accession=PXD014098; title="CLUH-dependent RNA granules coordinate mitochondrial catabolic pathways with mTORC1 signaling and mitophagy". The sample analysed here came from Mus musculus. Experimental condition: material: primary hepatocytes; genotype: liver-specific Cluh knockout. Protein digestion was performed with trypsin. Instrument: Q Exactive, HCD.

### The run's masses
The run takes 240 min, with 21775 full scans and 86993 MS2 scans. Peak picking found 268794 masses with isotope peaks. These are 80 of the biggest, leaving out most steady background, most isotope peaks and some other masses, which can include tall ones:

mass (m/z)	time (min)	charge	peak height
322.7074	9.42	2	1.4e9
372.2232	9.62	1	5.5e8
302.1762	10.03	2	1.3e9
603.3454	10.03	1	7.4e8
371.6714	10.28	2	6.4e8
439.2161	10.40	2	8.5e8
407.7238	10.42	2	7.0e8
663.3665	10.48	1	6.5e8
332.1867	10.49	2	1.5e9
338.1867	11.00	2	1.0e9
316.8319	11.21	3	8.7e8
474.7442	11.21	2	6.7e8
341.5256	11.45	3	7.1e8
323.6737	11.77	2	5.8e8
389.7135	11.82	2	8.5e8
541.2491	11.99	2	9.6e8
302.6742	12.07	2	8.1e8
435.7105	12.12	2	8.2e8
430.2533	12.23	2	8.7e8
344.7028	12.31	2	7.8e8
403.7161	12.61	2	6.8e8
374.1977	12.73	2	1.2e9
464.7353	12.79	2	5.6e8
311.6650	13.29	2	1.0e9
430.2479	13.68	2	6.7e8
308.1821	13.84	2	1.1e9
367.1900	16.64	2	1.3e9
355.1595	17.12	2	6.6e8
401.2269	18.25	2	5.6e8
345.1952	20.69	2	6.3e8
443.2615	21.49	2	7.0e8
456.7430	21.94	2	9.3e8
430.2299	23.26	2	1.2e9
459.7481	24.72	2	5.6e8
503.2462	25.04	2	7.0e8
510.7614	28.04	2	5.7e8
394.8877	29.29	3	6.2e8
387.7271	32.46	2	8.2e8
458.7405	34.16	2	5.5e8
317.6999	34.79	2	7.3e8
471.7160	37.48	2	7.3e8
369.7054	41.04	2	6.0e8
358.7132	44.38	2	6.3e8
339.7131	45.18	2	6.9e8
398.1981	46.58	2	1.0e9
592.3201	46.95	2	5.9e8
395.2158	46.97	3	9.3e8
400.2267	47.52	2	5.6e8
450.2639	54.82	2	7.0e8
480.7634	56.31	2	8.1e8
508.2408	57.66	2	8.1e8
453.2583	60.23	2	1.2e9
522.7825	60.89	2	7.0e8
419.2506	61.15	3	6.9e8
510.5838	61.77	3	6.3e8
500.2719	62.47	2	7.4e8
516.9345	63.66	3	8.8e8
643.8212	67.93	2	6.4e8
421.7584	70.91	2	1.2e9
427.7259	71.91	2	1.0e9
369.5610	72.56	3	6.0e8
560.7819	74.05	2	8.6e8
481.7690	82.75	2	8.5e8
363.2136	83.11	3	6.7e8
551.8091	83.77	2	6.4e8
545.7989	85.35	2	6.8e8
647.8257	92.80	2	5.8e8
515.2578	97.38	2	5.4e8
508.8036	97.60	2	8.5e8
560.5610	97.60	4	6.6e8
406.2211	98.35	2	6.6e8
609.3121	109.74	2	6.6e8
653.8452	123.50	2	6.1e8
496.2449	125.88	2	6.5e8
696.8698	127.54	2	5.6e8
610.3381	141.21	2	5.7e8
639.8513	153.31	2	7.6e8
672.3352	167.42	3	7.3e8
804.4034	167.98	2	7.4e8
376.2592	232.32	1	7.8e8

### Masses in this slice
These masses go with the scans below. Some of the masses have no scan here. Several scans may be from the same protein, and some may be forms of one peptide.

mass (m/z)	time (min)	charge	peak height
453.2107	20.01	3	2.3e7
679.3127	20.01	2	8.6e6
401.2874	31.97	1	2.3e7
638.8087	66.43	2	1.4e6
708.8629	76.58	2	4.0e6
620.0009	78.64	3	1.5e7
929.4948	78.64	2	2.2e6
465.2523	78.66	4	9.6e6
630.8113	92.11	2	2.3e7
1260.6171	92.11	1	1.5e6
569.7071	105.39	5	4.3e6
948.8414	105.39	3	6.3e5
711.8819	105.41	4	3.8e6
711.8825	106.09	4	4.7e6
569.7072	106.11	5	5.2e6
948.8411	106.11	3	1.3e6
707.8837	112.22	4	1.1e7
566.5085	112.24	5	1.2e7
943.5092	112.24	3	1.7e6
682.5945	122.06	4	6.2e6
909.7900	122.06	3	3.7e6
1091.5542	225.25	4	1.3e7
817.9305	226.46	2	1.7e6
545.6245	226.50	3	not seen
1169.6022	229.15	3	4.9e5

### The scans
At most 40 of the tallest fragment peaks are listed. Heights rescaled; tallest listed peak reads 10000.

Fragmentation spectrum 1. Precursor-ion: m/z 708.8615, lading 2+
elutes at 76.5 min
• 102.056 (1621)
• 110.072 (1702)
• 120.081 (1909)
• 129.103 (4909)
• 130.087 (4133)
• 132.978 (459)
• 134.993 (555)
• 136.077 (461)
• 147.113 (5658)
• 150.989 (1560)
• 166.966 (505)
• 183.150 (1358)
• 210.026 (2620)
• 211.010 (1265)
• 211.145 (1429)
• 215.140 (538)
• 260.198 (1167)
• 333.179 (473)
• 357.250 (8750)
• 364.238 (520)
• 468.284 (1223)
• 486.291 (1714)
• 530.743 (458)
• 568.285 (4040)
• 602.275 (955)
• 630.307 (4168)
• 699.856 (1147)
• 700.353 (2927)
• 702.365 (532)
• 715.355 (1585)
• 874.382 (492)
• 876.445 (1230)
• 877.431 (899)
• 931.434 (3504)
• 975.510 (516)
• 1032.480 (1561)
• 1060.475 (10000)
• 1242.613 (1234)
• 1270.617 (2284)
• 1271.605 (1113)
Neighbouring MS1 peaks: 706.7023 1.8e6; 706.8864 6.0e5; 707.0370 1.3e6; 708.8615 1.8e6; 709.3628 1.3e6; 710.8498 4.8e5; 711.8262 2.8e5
Call: RGAGEMLSEEPLK, almost certain
Source protein: Endoplasmic reticulum aminopeptidase 1 (Erap1, Q9EQH2)
Assigned peaks:
102.056  imm(E)
129.103  y1-H2O
130.087  y1-NH3
147.113  y1
183.150  PL-CO internal
211.145  PL internal
260.198  y2
357.250  y3
468.284  y4-H2O
486.291  y4
530.743  b10^2
602.275  b6
699.856  precursor-H2O^2
700.353  precursor-NH3^2
702.365  y6
715.355  b7
931.434  b9
1032.480  a10
1060.475  b10
1242.613  y12-H2O
1270.617  b12

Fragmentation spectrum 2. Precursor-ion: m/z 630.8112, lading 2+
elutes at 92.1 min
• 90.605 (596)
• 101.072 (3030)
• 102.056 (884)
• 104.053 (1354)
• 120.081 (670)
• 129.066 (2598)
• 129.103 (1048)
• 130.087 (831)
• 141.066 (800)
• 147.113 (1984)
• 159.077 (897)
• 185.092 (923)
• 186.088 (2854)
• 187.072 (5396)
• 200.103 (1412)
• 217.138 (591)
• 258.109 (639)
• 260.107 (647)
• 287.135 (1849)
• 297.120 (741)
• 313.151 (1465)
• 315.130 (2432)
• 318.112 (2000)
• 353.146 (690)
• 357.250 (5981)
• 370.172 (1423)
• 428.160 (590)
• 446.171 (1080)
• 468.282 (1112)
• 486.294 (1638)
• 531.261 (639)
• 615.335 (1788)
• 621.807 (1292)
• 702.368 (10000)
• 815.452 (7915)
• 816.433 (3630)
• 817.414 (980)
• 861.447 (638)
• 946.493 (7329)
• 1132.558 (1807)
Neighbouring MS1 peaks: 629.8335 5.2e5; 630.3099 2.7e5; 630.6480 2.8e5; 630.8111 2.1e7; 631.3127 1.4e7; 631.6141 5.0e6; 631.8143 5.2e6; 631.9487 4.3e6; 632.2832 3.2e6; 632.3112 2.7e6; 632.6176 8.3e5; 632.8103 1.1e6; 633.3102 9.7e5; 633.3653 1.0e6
Relative to scan 1, this peptide measures about 156.10 Da lighter. Recurring here: that scan's y1, y3, y4 and y6. Shifted by that mass: that scan's b6 to 446.171 (b5 here).
Call: GAGEMLSEEPLK, almost certain
Source protein: Endoplasmic reticulum aminopeptidase 1 (Erap1, Q9EQH2)
Assigned peaks:
101.072  a2
102.056  imm(E)
104.053  imm(M)
129.066  b2
129.103  y1-H2O
130.087  y1-NH3
147.113  y1
159.077  GE-CO internal
186.088  b3
187.072  GE internal
258.109  AGE internal
287.135  a4
297.120  b4-H2O
315.130  b4
318.112  GEM internal
357.250  y3
428.160  b5-H2O
446.171  b5
468.282  y4-H2O
486.294  y4
615.335  y5
621.807  precursor-H2O^2
702.368  y6
815.452  y7
946.493  y8
1132.558  y10

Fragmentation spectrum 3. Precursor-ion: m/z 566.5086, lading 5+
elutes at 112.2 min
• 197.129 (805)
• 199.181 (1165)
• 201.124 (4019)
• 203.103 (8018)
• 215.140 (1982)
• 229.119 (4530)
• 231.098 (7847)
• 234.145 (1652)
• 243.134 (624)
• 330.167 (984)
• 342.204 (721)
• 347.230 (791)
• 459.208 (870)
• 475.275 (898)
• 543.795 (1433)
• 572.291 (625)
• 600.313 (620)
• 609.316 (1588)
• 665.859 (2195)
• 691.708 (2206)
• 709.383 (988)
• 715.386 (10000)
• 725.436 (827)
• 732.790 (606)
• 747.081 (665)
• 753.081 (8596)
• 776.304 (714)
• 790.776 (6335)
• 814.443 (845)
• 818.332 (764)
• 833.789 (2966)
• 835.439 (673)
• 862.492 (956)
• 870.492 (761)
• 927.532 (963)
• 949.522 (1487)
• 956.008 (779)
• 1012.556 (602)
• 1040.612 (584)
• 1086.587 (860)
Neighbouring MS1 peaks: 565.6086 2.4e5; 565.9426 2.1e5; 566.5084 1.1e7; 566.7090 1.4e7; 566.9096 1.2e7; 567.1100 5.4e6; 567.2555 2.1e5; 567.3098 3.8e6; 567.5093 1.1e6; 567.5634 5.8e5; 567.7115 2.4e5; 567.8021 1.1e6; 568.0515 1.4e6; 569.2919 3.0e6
Call: TEVEIIASRPTSTIIMHSHHLQISK, almost certain
Source protein: Endoplasmic reticulum aminopeptidase 1 (Erap1, Q9EQH2)
Assigned peaks:
197.129  TI-H2O internal
201.124  IS internal
203.103  a2
215.140  TI internal
229.119  EV internal
231.098  b2
234.145  y2
243.134  EI internal
330.167  b3
342.204  VEI internal
347.230  y3
459.208  b4
543.795  y9^2
572.291  b5
600.313  y10-H2O^2
609.316  y10^2
665.859  y11^2
691.708  y18^3
715.386  y19^3
725.436  y6
753.081  y20^3
790.776  y21^3
833.789  y22^3
862.492  y7
949.522  y8
1086.587  y9

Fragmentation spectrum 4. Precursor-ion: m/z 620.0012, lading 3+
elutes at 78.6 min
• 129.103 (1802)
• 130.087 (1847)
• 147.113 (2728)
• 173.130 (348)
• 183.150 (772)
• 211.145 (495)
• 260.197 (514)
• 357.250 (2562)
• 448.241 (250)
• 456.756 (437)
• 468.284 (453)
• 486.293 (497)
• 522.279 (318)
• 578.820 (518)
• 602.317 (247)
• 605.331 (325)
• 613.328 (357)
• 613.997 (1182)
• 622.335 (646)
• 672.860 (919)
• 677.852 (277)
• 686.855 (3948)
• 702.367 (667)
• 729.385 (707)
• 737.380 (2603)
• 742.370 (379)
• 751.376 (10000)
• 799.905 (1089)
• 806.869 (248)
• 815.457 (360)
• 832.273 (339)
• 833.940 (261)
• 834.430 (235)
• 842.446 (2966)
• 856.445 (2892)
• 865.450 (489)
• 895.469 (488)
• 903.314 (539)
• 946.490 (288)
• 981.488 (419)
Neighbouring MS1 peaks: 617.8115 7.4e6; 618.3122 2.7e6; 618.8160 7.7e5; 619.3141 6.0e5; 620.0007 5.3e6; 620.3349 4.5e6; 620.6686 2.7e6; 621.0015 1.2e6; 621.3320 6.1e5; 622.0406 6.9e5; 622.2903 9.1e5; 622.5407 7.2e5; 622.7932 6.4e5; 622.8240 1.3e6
Relative to scan 1, the neutral mass is about 441.27 Da heavier. Recurring here: scan 1's y1, y2, y3, y4 and y6. Shifted by that mass, divided by the ion's charge: that scan's b10^2 to 751.376 (b14^2 here).
Call: ATLRRGAGEMLSEEPLK, almost certain
Source protein: Endoplasmic reticulum aminopeptidase 1 (Erap1, Q9EQH2)
Assigned peaks:
129.103  y1-H2O
130.087  y1-NH3
147.113  y1
183.150  PL-CO internal
211.145  PL internal
260.197  y2
357.250  y3
448.241  b9-NH3^2
456.756  b9^2
468.284  y4-H2O
486.293  y4
522.279  b10^2
578.820  b11^2
613.328  b12-H2O^2
613.997  precursor-H2O^3
622.335  b12^2
677.852  b13-H2O^2
686.855  b13^2
702.367  y6
742.370  b14-H2O^2
751.376  b14^2
799.905  b15^2
815.457  y7
856.445  b16^2
895.469  b9-NH3
946.490  y8

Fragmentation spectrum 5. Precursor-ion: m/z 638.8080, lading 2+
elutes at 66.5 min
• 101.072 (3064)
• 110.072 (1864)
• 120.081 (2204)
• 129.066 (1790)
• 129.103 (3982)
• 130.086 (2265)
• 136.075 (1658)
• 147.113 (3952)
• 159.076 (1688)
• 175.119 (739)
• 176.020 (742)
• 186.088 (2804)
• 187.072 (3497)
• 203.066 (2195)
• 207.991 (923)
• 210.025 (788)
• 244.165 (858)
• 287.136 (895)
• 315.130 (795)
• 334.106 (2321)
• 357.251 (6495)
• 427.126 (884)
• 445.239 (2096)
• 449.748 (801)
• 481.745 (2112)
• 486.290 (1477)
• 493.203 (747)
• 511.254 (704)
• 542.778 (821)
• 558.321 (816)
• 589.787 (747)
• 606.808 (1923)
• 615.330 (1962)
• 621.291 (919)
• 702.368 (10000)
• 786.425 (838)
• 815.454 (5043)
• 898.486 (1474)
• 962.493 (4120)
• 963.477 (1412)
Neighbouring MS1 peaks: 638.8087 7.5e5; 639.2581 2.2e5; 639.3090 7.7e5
Compared with scan 2, the neutral mass is about 15.99 Da heavier. Shared peaks include that scan's b3, b4, y1, y3, y4, y5, y6 and y7. Moved by the same mass: that scan's y8 to 962.493.
Call: GAGEM(+15.99)LSEEPLK, almost certain
Source protein: Endoplasmic reticulum aminopeptidase 1 (Erap1, Q9EQH2)
Assigned peaks:
101.072  a2
129.066  b2
129.103  y1-H2O
130.086  y1-NH3
147.113  y1
159.076  GE-CO internal
186.088  b3
187.072  GE internal
287.136  a4
315.130  b4
334.106  GEM(+15.99) internal
357.251  y3
449.748  y8-CH4SO^2
481.745  y8^2
486.290  y4
511.254  b6-CH4SO
606.808  precursor-CH4SO^2
615.330  y5
702.368  y6
815.454  y7
898.486  y8-CH4SO
962.493  y8

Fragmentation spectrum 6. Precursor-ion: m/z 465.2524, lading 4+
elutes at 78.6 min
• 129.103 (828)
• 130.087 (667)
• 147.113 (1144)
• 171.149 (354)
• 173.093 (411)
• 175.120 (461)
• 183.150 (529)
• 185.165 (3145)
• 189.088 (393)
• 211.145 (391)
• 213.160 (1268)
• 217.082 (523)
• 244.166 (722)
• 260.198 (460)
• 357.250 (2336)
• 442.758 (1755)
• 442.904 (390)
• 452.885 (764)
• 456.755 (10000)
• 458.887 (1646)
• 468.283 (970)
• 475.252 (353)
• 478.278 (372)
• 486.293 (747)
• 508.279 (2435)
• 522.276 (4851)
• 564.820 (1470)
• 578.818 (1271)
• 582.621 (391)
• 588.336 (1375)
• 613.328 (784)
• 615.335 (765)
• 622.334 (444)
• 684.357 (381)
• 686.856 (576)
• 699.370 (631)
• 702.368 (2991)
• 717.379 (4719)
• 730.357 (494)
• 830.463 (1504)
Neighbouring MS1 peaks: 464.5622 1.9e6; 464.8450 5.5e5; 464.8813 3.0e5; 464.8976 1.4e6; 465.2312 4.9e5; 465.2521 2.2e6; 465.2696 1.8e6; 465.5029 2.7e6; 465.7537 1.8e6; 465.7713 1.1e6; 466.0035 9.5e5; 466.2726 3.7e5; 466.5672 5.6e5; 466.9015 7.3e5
The same neutral mass as scan 4, at another charge and at about the same time. Recurring here: scan 4's b11^2, b12^2, b13^2, y1, y2, y3, y4 and y6.
Call: ATLRRGAGEMLSEEPLK, almost certain
Source protein: Endoplasmic reticulum aminopeptidase 1 (Erap1, Q9EQH2)
Assigned peaks:
129.103  y1-H2O
130.087  y1-NH3
147.113  y1
173.093  b2
183.150  PL-CO internal
189.088  SE-CO internal
211.145  PL internal
217.082  SE internal
260.198  y2
357.250  y3
456.755  b9^2
468.283  y4-H2O
486.293  y4
522.276  b10^2
578.818  b11^2
613.328  b12-H2O^2
615.335  y5
622.334  b12^2
684.357  y6-H2O
686.856  b13^2
702.368  y6

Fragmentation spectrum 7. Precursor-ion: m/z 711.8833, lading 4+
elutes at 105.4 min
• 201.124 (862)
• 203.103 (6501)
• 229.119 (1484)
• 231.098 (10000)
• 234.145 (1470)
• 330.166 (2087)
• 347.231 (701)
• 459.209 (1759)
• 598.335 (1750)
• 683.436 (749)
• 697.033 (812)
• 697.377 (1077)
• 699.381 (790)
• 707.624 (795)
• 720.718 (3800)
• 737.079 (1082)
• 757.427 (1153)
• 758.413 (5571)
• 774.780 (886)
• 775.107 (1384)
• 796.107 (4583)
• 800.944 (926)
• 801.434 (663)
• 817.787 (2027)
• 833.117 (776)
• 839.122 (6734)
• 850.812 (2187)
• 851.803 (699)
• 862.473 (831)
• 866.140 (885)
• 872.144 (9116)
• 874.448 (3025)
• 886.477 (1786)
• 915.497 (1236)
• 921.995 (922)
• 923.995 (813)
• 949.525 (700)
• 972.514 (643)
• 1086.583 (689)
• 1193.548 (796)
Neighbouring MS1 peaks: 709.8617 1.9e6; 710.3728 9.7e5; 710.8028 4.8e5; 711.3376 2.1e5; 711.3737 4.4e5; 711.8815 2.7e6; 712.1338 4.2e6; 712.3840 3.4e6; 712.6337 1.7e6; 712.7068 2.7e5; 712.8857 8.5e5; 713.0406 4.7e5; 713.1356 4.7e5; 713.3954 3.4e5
Relative to scan 3, the neutral mass is about 16.00 Da heavier. Recurring here: scan 3's b2, b3, b4, y2, y3, y8 and y9. Moved by the same mass, divided by the ion's charge: scan 3's y18^3 to 697.033, y19^3 to 720.718, y20^3 to 758.413, y21^3 to 796.107, y22^3 to 839.122.
Call: TEVEIIASRPTSTIIM(+15.99)HSHHLQISK, highly likely
Source protein: Endoplasmic reticulum aminopeptidase 1 (Erap1, Q9EQH2)
Assigned peaks:
201.124  IS internal
203.103  a2
229.119  EV internal
231.098  b2
234.145  y2
330.166  b3
347.231  y3
459.209  b4
697.033  y18^3
707.624  precursor-NH3^4
720.718  y19^3
758.413  y20^3
796.107  y21^3
839.122  y22^3
872.144  y23^3
949.525  y8
1086.583  y9

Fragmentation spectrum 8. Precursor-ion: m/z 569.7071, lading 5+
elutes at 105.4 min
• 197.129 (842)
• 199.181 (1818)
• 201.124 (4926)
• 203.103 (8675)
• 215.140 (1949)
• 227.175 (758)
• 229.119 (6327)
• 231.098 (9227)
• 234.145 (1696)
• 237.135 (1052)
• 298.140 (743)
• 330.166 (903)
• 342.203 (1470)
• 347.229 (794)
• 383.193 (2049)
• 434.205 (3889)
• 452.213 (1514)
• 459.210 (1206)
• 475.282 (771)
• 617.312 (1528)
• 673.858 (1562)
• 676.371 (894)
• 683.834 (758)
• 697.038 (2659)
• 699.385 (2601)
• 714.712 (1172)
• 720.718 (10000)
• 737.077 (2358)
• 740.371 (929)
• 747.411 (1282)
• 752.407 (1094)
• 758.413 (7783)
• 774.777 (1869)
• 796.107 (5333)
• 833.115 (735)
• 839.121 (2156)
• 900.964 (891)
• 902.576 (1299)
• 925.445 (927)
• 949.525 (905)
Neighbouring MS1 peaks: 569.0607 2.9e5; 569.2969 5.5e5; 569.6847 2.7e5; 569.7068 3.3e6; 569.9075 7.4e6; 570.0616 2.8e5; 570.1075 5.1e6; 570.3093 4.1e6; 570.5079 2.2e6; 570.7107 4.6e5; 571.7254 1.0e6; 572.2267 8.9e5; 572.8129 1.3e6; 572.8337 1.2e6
Same neutral mass as scan 7, in a different charge state and at about the same time. The peaks in common include that scan's y2, y3, y8, y18^3, y19^3, y20^3, y21^3 and y22^3.
Call: TEVEIIASRPTSTIIM(+15.99)HSHHLQISK, almost certain
Source protein: Endoplasmic reticulum aminopeptidase 1 (Erap1, Q9EQH2)
Assigned peaks:
197.129  TI-H2O internal
199.181  II-CO internal
201.124  IS internal
203.103  a2
215.140  TI internal
227.175  II internal
229.119  EV internal
231.098  b2
234.145  y2
330.166  b3
342.203  VEI internal
347.229  y3
459.210  b4
617.312  y10^2
673.858  y11^2
697.038  y18^3
720.718  y19^3
758.413  y20^3
796.107  y21^3
839.121  y22^3
949.525  y8

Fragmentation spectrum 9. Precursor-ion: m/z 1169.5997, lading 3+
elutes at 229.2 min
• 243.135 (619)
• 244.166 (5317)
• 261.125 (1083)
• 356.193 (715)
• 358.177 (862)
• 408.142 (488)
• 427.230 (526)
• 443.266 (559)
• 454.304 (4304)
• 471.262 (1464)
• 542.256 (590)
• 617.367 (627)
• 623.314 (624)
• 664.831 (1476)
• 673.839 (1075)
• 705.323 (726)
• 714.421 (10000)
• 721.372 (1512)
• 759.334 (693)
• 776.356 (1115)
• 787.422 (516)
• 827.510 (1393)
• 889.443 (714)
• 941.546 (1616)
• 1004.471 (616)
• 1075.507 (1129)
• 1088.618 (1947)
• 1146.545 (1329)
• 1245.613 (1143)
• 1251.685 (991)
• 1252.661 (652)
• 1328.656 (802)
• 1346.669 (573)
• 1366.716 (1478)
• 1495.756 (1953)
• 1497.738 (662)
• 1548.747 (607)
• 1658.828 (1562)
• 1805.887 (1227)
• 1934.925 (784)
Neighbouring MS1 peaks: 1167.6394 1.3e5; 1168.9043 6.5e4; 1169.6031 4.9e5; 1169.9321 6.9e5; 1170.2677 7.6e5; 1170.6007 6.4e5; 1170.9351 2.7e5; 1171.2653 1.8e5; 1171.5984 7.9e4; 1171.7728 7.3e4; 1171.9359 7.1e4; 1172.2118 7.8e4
Call: INQADYALDAAVTLLEFYEDYFNIPYPLPK, highly likely
Source protein: Endoplasmic reticulum aminopeptidase 1 (Erap1, Q9EQH2)
Assigned peaks:
243.135  LE internal
244.166  y2
261.125  PY internal
356.193  b3
358.177  PYP internal
408.142  YED internal
427.230  b4
454.304  y4
471.262  IPYP internal
542.256  b5
617.367  y5
705.323  b6
714.421  y6
759.334  b7-NH3
776.356  b7
827.510  y7
889.443  b8
941.546  y8
1004.471  b9
1075.507  b10
1088.618  y9
1146.545  b11
1245.613  b12
1251.685  y10
1328.656  b13-H2O
1346.669  b13
1366.716  y11
1495.756  y12
1658.828  y13
1805.887  y14
1934.925  y15

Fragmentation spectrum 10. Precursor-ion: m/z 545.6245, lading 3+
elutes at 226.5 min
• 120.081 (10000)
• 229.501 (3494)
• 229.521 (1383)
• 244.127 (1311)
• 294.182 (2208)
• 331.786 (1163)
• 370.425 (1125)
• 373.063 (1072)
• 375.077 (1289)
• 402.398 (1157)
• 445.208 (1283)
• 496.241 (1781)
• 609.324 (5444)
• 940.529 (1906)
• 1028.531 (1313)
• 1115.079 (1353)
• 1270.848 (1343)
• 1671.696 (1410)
Call: MSTYLVAFIISDFK, highly likely
Source protein: Endoplasmic reticulum aminopeptidase 1 (Erap1, Q9EQH2)
Assigned peaks:
120.081  imm(F)
294.182  y2
496.241  y4
609.324  y5
940.529  y8

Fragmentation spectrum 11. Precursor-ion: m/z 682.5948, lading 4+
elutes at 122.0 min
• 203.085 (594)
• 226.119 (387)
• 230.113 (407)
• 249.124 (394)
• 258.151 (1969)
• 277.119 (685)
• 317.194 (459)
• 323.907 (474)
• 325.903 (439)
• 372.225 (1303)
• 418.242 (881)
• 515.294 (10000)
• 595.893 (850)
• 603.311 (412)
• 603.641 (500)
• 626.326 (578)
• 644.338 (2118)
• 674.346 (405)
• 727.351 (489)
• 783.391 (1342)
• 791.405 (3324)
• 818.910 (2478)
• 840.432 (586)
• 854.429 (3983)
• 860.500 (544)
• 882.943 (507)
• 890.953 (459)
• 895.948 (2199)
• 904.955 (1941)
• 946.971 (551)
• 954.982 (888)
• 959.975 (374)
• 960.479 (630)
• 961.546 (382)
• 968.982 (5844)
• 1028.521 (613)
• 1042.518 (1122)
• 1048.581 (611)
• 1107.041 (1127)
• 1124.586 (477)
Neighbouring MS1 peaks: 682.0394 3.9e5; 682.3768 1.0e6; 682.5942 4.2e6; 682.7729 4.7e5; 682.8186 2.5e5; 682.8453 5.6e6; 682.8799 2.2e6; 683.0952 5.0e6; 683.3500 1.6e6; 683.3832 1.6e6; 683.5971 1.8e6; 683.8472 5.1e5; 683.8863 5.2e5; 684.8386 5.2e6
Call: STYRTQEGEMRILAATQFEPTAAR, highly likely
Source protein: Endoplasmic reticulum aminopeptidase 1 (Erap1, Q9EQH2)
Assigned peaks:
230.113  TQ internal
249.124  FE-CO internal
258.151  y5^2
277.119  FE internal
317.194  y3
418.242  y4
515.294  y5
603.641  b16^3
626.326  y6-H2O
644.338  y6
783.391  b13^2
791.405  y7
818.910  b14^2
854.429  b15^2
895.948  b16-H2O^2
904.955  b16^2
959.975  b17-H2O^2
960.479  b17-H2O^2 isotope
968.982  b17^2
1042.518  b18^2
1107.041  b19^2

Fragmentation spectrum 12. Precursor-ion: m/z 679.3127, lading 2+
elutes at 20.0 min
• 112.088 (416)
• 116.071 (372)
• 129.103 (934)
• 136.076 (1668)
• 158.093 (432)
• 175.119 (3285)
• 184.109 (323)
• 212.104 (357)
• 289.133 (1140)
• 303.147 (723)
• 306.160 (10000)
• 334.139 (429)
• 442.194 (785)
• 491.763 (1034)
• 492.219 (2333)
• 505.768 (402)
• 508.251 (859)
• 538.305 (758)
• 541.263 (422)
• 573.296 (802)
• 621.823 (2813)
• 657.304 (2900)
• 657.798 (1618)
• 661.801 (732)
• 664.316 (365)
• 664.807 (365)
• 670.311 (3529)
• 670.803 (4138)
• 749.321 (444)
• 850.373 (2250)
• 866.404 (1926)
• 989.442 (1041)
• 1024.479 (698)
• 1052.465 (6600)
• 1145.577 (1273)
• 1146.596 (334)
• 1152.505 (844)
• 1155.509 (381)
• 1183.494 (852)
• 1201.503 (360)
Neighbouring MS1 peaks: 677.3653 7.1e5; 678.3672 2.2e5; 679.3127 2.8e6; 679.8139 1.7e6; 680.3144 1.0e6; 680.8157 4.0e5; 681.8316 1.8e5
Call: STYRTQEGEMR, almost certain
Source protein: Endoplasmic reticulum aminopeptidase 1 (Erap1, Q9EQH2)
Assigned peaks:
112.088  imm(R-NH3)
136.076  imm(Y)
158.093  y1-NH3
175.119  y1
289.133  y2-NH3
306.160  y2
334.139  b3-H2O
492.219  y4
508.251  b4
670.311  precursor-H2O^2
670.803  precursor-NH3^2
749.321  y6
850.373  y7
866.404  b7
989.442  y8-NH3
1052.465  b9
1152.505  y9-NH3
1155.509  a10
1183.494  b10

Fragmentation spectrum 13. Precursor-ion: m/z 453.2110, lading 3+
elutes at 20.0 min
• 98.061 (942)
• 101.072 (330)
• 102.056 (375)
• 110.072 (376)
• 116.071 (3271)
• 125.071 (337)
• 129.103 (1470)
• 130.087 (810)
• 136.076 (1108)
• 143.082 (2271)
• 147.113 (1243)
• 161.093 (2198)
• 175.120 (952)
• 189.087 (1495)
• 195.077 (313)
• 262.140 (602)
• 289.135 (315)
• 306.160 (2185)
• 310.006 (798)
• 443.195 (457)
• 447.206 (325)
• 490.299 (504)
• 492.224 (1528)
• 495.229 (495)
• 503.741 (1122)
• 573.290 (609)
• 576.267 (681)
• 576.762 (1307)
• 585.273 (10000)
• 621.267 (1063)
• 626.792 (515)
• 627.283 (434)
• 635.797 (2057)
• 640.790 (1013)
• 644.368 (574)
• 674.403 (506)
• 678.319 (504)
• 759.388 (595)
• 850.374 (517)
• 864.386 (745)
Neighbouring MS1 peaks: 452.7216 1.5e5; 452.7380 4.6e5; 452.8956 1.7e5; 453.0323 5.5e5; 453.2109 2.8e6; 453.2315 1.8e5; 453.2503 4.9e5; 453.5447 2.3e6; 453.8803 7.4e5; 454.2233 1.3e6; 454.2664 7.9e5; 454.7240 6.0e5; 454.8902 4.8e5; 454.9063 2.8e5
The same neutral mass as scan 12, at another charge and at about the same time. The peaks in common include that scan's y1, y2, y4 and y7.
Call: STYRTQEGEMR, almost certain
Source protein: Endoplasmic reticulum aminopeptidase 1 (Erap1, Q9EQH2)
Assigned peaks:
101.072  imm(Q)
102.056  imm(E)
136.076  imm(Y)
161.093  a2
175.120  y1
189.087  b2
289.135  y2-NH3
306.160  y2
447.206  precursor-H2O^3
492.224  y4
495.229  y8-NH3^2
503.741  y8^2
576.267  y9-H2O^2
576.762  y9-NH3^2
585.273  y9^2
621.267  y5
626.792  y10-H2O^2
627.283  y10-NH3^2
635.797  y10^2
850.374  y7

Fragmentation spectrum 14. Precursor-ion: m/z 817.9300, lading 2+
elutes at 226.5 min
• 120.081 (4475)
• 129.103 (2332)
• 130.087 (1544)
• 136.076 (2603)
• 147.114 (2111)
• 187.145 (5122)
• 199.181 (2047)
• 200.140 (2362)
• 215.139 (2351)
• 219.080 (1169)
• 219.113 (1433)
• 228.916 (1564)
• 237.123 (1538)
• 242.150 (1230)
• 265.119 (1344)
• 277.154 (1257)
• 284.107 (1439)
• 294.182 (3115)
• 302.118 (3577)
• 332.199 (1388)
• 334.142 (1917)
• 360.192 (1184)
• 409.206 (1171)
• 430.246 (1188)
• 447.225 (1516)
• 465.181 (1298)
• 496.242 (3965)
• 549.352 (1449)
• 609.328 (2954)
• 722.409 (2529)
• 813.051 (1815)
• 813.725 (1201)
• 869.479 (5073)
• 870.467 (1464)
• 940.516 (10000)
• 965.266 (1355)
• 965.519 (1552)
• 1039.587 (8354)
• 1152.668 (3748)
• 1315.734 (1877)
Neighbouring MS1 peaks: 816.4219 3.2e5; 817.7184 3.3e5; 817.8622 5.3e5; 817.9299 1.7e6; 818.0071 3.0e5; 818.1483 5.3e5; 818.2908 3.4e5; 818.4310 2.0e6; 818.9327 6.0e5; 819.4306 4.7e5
The same neutral mass as scan 10, at another charge and at about the same time. Recurring here: that scan's y2, y4, y5 and y8.
Call: MSTYLVAFIISDFK, almost certain
Source protein: Endoplasmic reticulum aminopeptidase 1 (Erap1, Q9EQH2)
Assigned peaks:
120.081  imm(F)
129.103  y1-H2O
130.087  y1-NH3
136.076  imm(Y)
147.114  y1
219.080  b2
219.113  AF internal
237.123  TY-CO internal
265.119  TY internal
277.154  y2-NH3
294.182  y2
302.118  b3-H2O
332.199  AFI internal
409.206  y3
465.181  b4-H2O
496.242  y4
609.328  y5
722.409  y6
869.479  y7
940.516  y8
1039.587  y9
1152.668  y10
1315.734  y11

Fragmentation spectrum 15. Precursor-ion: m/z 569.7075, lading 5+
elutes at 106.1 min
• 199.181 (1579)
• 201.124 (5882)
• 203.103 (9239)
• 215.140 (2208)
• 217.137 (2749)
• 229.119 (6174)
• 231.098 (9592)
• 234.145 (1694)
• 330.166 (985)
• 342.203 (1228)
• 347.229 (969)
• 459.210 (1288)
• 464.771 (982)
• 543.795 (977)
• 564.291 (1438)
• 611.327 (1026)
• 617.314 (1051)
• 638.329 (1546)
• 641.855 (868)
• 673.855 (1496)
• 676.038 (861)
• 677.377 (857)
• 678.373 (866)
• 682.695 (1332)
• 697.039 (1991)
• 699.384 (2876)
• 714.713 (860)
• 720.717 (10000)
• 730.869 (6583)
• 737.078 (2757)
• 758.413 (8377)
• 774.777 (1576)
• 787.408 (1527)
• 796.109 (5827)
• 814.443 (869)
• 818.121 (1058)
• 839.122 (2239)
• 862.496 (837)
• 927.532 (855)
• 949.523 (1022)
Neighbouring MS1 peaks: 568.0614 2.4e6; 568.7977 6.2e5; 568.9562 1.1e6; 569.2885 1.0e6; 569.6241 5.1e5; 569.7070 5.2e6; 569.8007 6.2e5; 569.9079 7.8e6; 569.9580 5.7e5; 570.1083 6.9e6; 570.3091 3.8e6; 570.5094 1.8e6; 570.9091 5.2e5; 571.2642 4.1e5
Same precursor as scan 8. The peaks in common include that scan's y8, y10^2, y11^2, y18^3, y19^3, y20^3, y21^3 and y22^3.
Call: TEVEIIASRPTSTIIM(+15.99)HSHHLQISK, almost certain
Source protein: Endoplasmic reticulum aminopeptidase 1 (Erap1, Q9EQH2)
Assigned peaks:
201.124  IS internal
203.103  a2
215.140  TI internal
229.119  EV internal
231.098  b2
234.145  y2
330.166  b3
342.203  VEI internal
347.229  y3
459.210  b4
543.795  y9^2
617.314  y10^2
641.855  y11-CH4SO^2
673.855  y11^2
697.039  y18^3
720.717  y19^3
758.413  y20^3
796.109  y21^3
839.122  y22^3
862.496  y7
949.523  y8

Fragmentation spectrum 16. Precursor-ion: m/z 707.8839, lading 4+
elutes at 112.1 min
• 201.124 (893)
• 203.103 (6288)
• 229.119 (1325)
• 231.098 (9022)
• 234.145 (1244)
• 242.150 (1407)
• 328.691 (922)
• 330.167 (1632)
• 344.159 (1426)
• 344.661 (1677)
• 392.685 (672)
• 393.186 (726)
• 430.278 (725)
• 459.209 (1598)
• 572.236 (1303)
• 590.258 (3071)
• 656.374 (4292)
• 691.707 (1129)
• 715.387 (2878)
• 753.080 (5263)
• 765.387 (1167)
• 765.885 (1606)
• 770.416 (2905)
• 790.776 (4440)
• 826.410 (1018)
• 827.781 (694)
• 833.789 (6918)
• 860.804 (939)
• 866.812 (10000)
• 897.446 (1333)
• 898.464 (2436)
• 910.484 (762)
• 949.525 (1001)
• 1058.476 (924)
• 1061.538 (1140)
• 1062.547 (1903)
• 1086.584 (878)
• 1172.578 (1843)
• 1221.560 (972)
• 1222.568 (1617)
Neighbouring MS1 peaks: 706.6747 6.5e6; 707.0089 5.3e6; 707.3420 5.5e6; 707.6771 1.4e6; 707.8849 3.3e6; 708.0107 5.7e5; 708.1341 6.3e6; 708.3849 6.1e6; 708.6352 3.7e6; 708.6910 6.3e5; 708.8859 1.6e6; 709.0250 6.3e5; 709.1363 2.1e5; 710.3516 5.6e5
The same neutral mass as scan 3, at another charge and at about the same time. The peaks in common include that scan's y2, y8, y9, y18^3, y19^3, y20^3, y21^3 and y22^3.
Call: TEVEIIASRPTSTIIMHSHHLQISK, highly likely
Source protein: Endoplasmic reticulum aminopeptidase 1 (Erap1, Q9EQH2)
Assigned peaks:
201.124  IS internal
203.103  a2
229.119  EV internal
231.098  b2
234.145  y2
242.150  LQ internal
330.167  b3
459.209  b4
691.707  y18^3
715.387  y19^3
753.080  y20^3
790.776  y21^3
833.789  y22^3
866.812  y23^3
949.525  y8
1086.584  y9
Looks chimeric with: HTTSYPPLC(+57.02)YQNPEAALR [z=3] - y4 430.278, b5 590.258, y6 656.374, y7 770.416, b8 897.446, y9 1061.538

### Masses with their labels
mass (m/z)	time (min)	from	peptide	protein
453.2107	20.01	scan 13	STYRTQEGEMR	Erap1
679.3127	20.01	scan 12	STYRTQEGEMR	Erap1
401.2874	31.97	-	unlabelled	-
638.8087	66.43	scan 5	GAGEM(+15.99)LSEEPLK	Erap1
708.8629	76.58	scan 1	RGAGEMLSEEPLK	Erap1
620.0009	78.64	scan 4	ATLRRGAGEMLSEEPLK	Erap1
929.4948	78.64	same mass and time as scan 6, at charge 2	ATLRRGAGEMLSEEPLK	Erap1
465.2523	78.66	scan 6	ATLRRGAGEMLSEEPLK	Erap1
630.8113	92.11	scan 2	GAGEMLSEEPLK	Erap1
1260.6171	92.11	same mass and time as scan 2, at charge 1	GAGEMLSEEPLK	Erap1
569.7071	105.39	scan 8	TEVEIIASRPTSTIIM(+15.99)HSHHLQISK	Erap1
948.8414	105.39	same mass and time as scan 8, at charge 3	TEVEIIASRPTSTIIM(+15.99)HSHHLQISK	Erap1
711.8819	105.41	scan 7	TEVEIIASRPTSTIIM(+15.99)HSHHLQISK	Erap1
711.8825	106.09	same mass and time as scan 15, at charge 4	TEVEIIASRPTSTIIM(+15.99)HSHHLQISK	Erap1
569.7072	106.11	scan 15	TEVEIIASRPTSTIIM(+15.99)HSHHLQISK	Erap1
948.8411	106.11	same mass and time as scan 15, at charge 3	TEVEIIASRPTSTIIM(+15.99)HSHHLQISK	Erap1
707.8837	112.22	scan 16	TEVEIIASRPTSTIIMHSHHLQISK	Erap1
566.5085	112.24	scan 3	TEVEIIASRPTSTIIMHSHHLQISK	Erap1
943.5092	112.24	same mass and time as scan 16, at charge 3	TEVEIIASRPTSTIIMHSHHLQISK	Erap1
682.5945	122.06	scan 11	STYRTQEGEMRILAATQFEPTAAR	Erap1
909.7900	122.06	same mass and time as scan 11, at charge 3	STYRTQEGEMRILAATQFEPTAAR	Erap1
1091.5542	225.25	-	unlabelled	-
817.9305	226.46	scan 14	MSTYLVAFIISDFK	Erap1
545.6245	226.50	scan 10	MSTYLVAFIISDFK	Erap1
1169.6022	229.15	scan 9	INQADYALDAAVTLLEFYEDYFNIPYPLPK	Erap1

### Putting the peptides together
- Scans 1, 2, 3, 4, 5, 6, 7, 8, 9, 10, 11, 12, 13, 14, 15 and 16: 8 peptides of Endoplasmic reticulum aminopeptidase 1 (Erap1, Q9EQH2). These scans cover residues 69-110, 154-177, 231-244 and 265-294 of its 930 residues.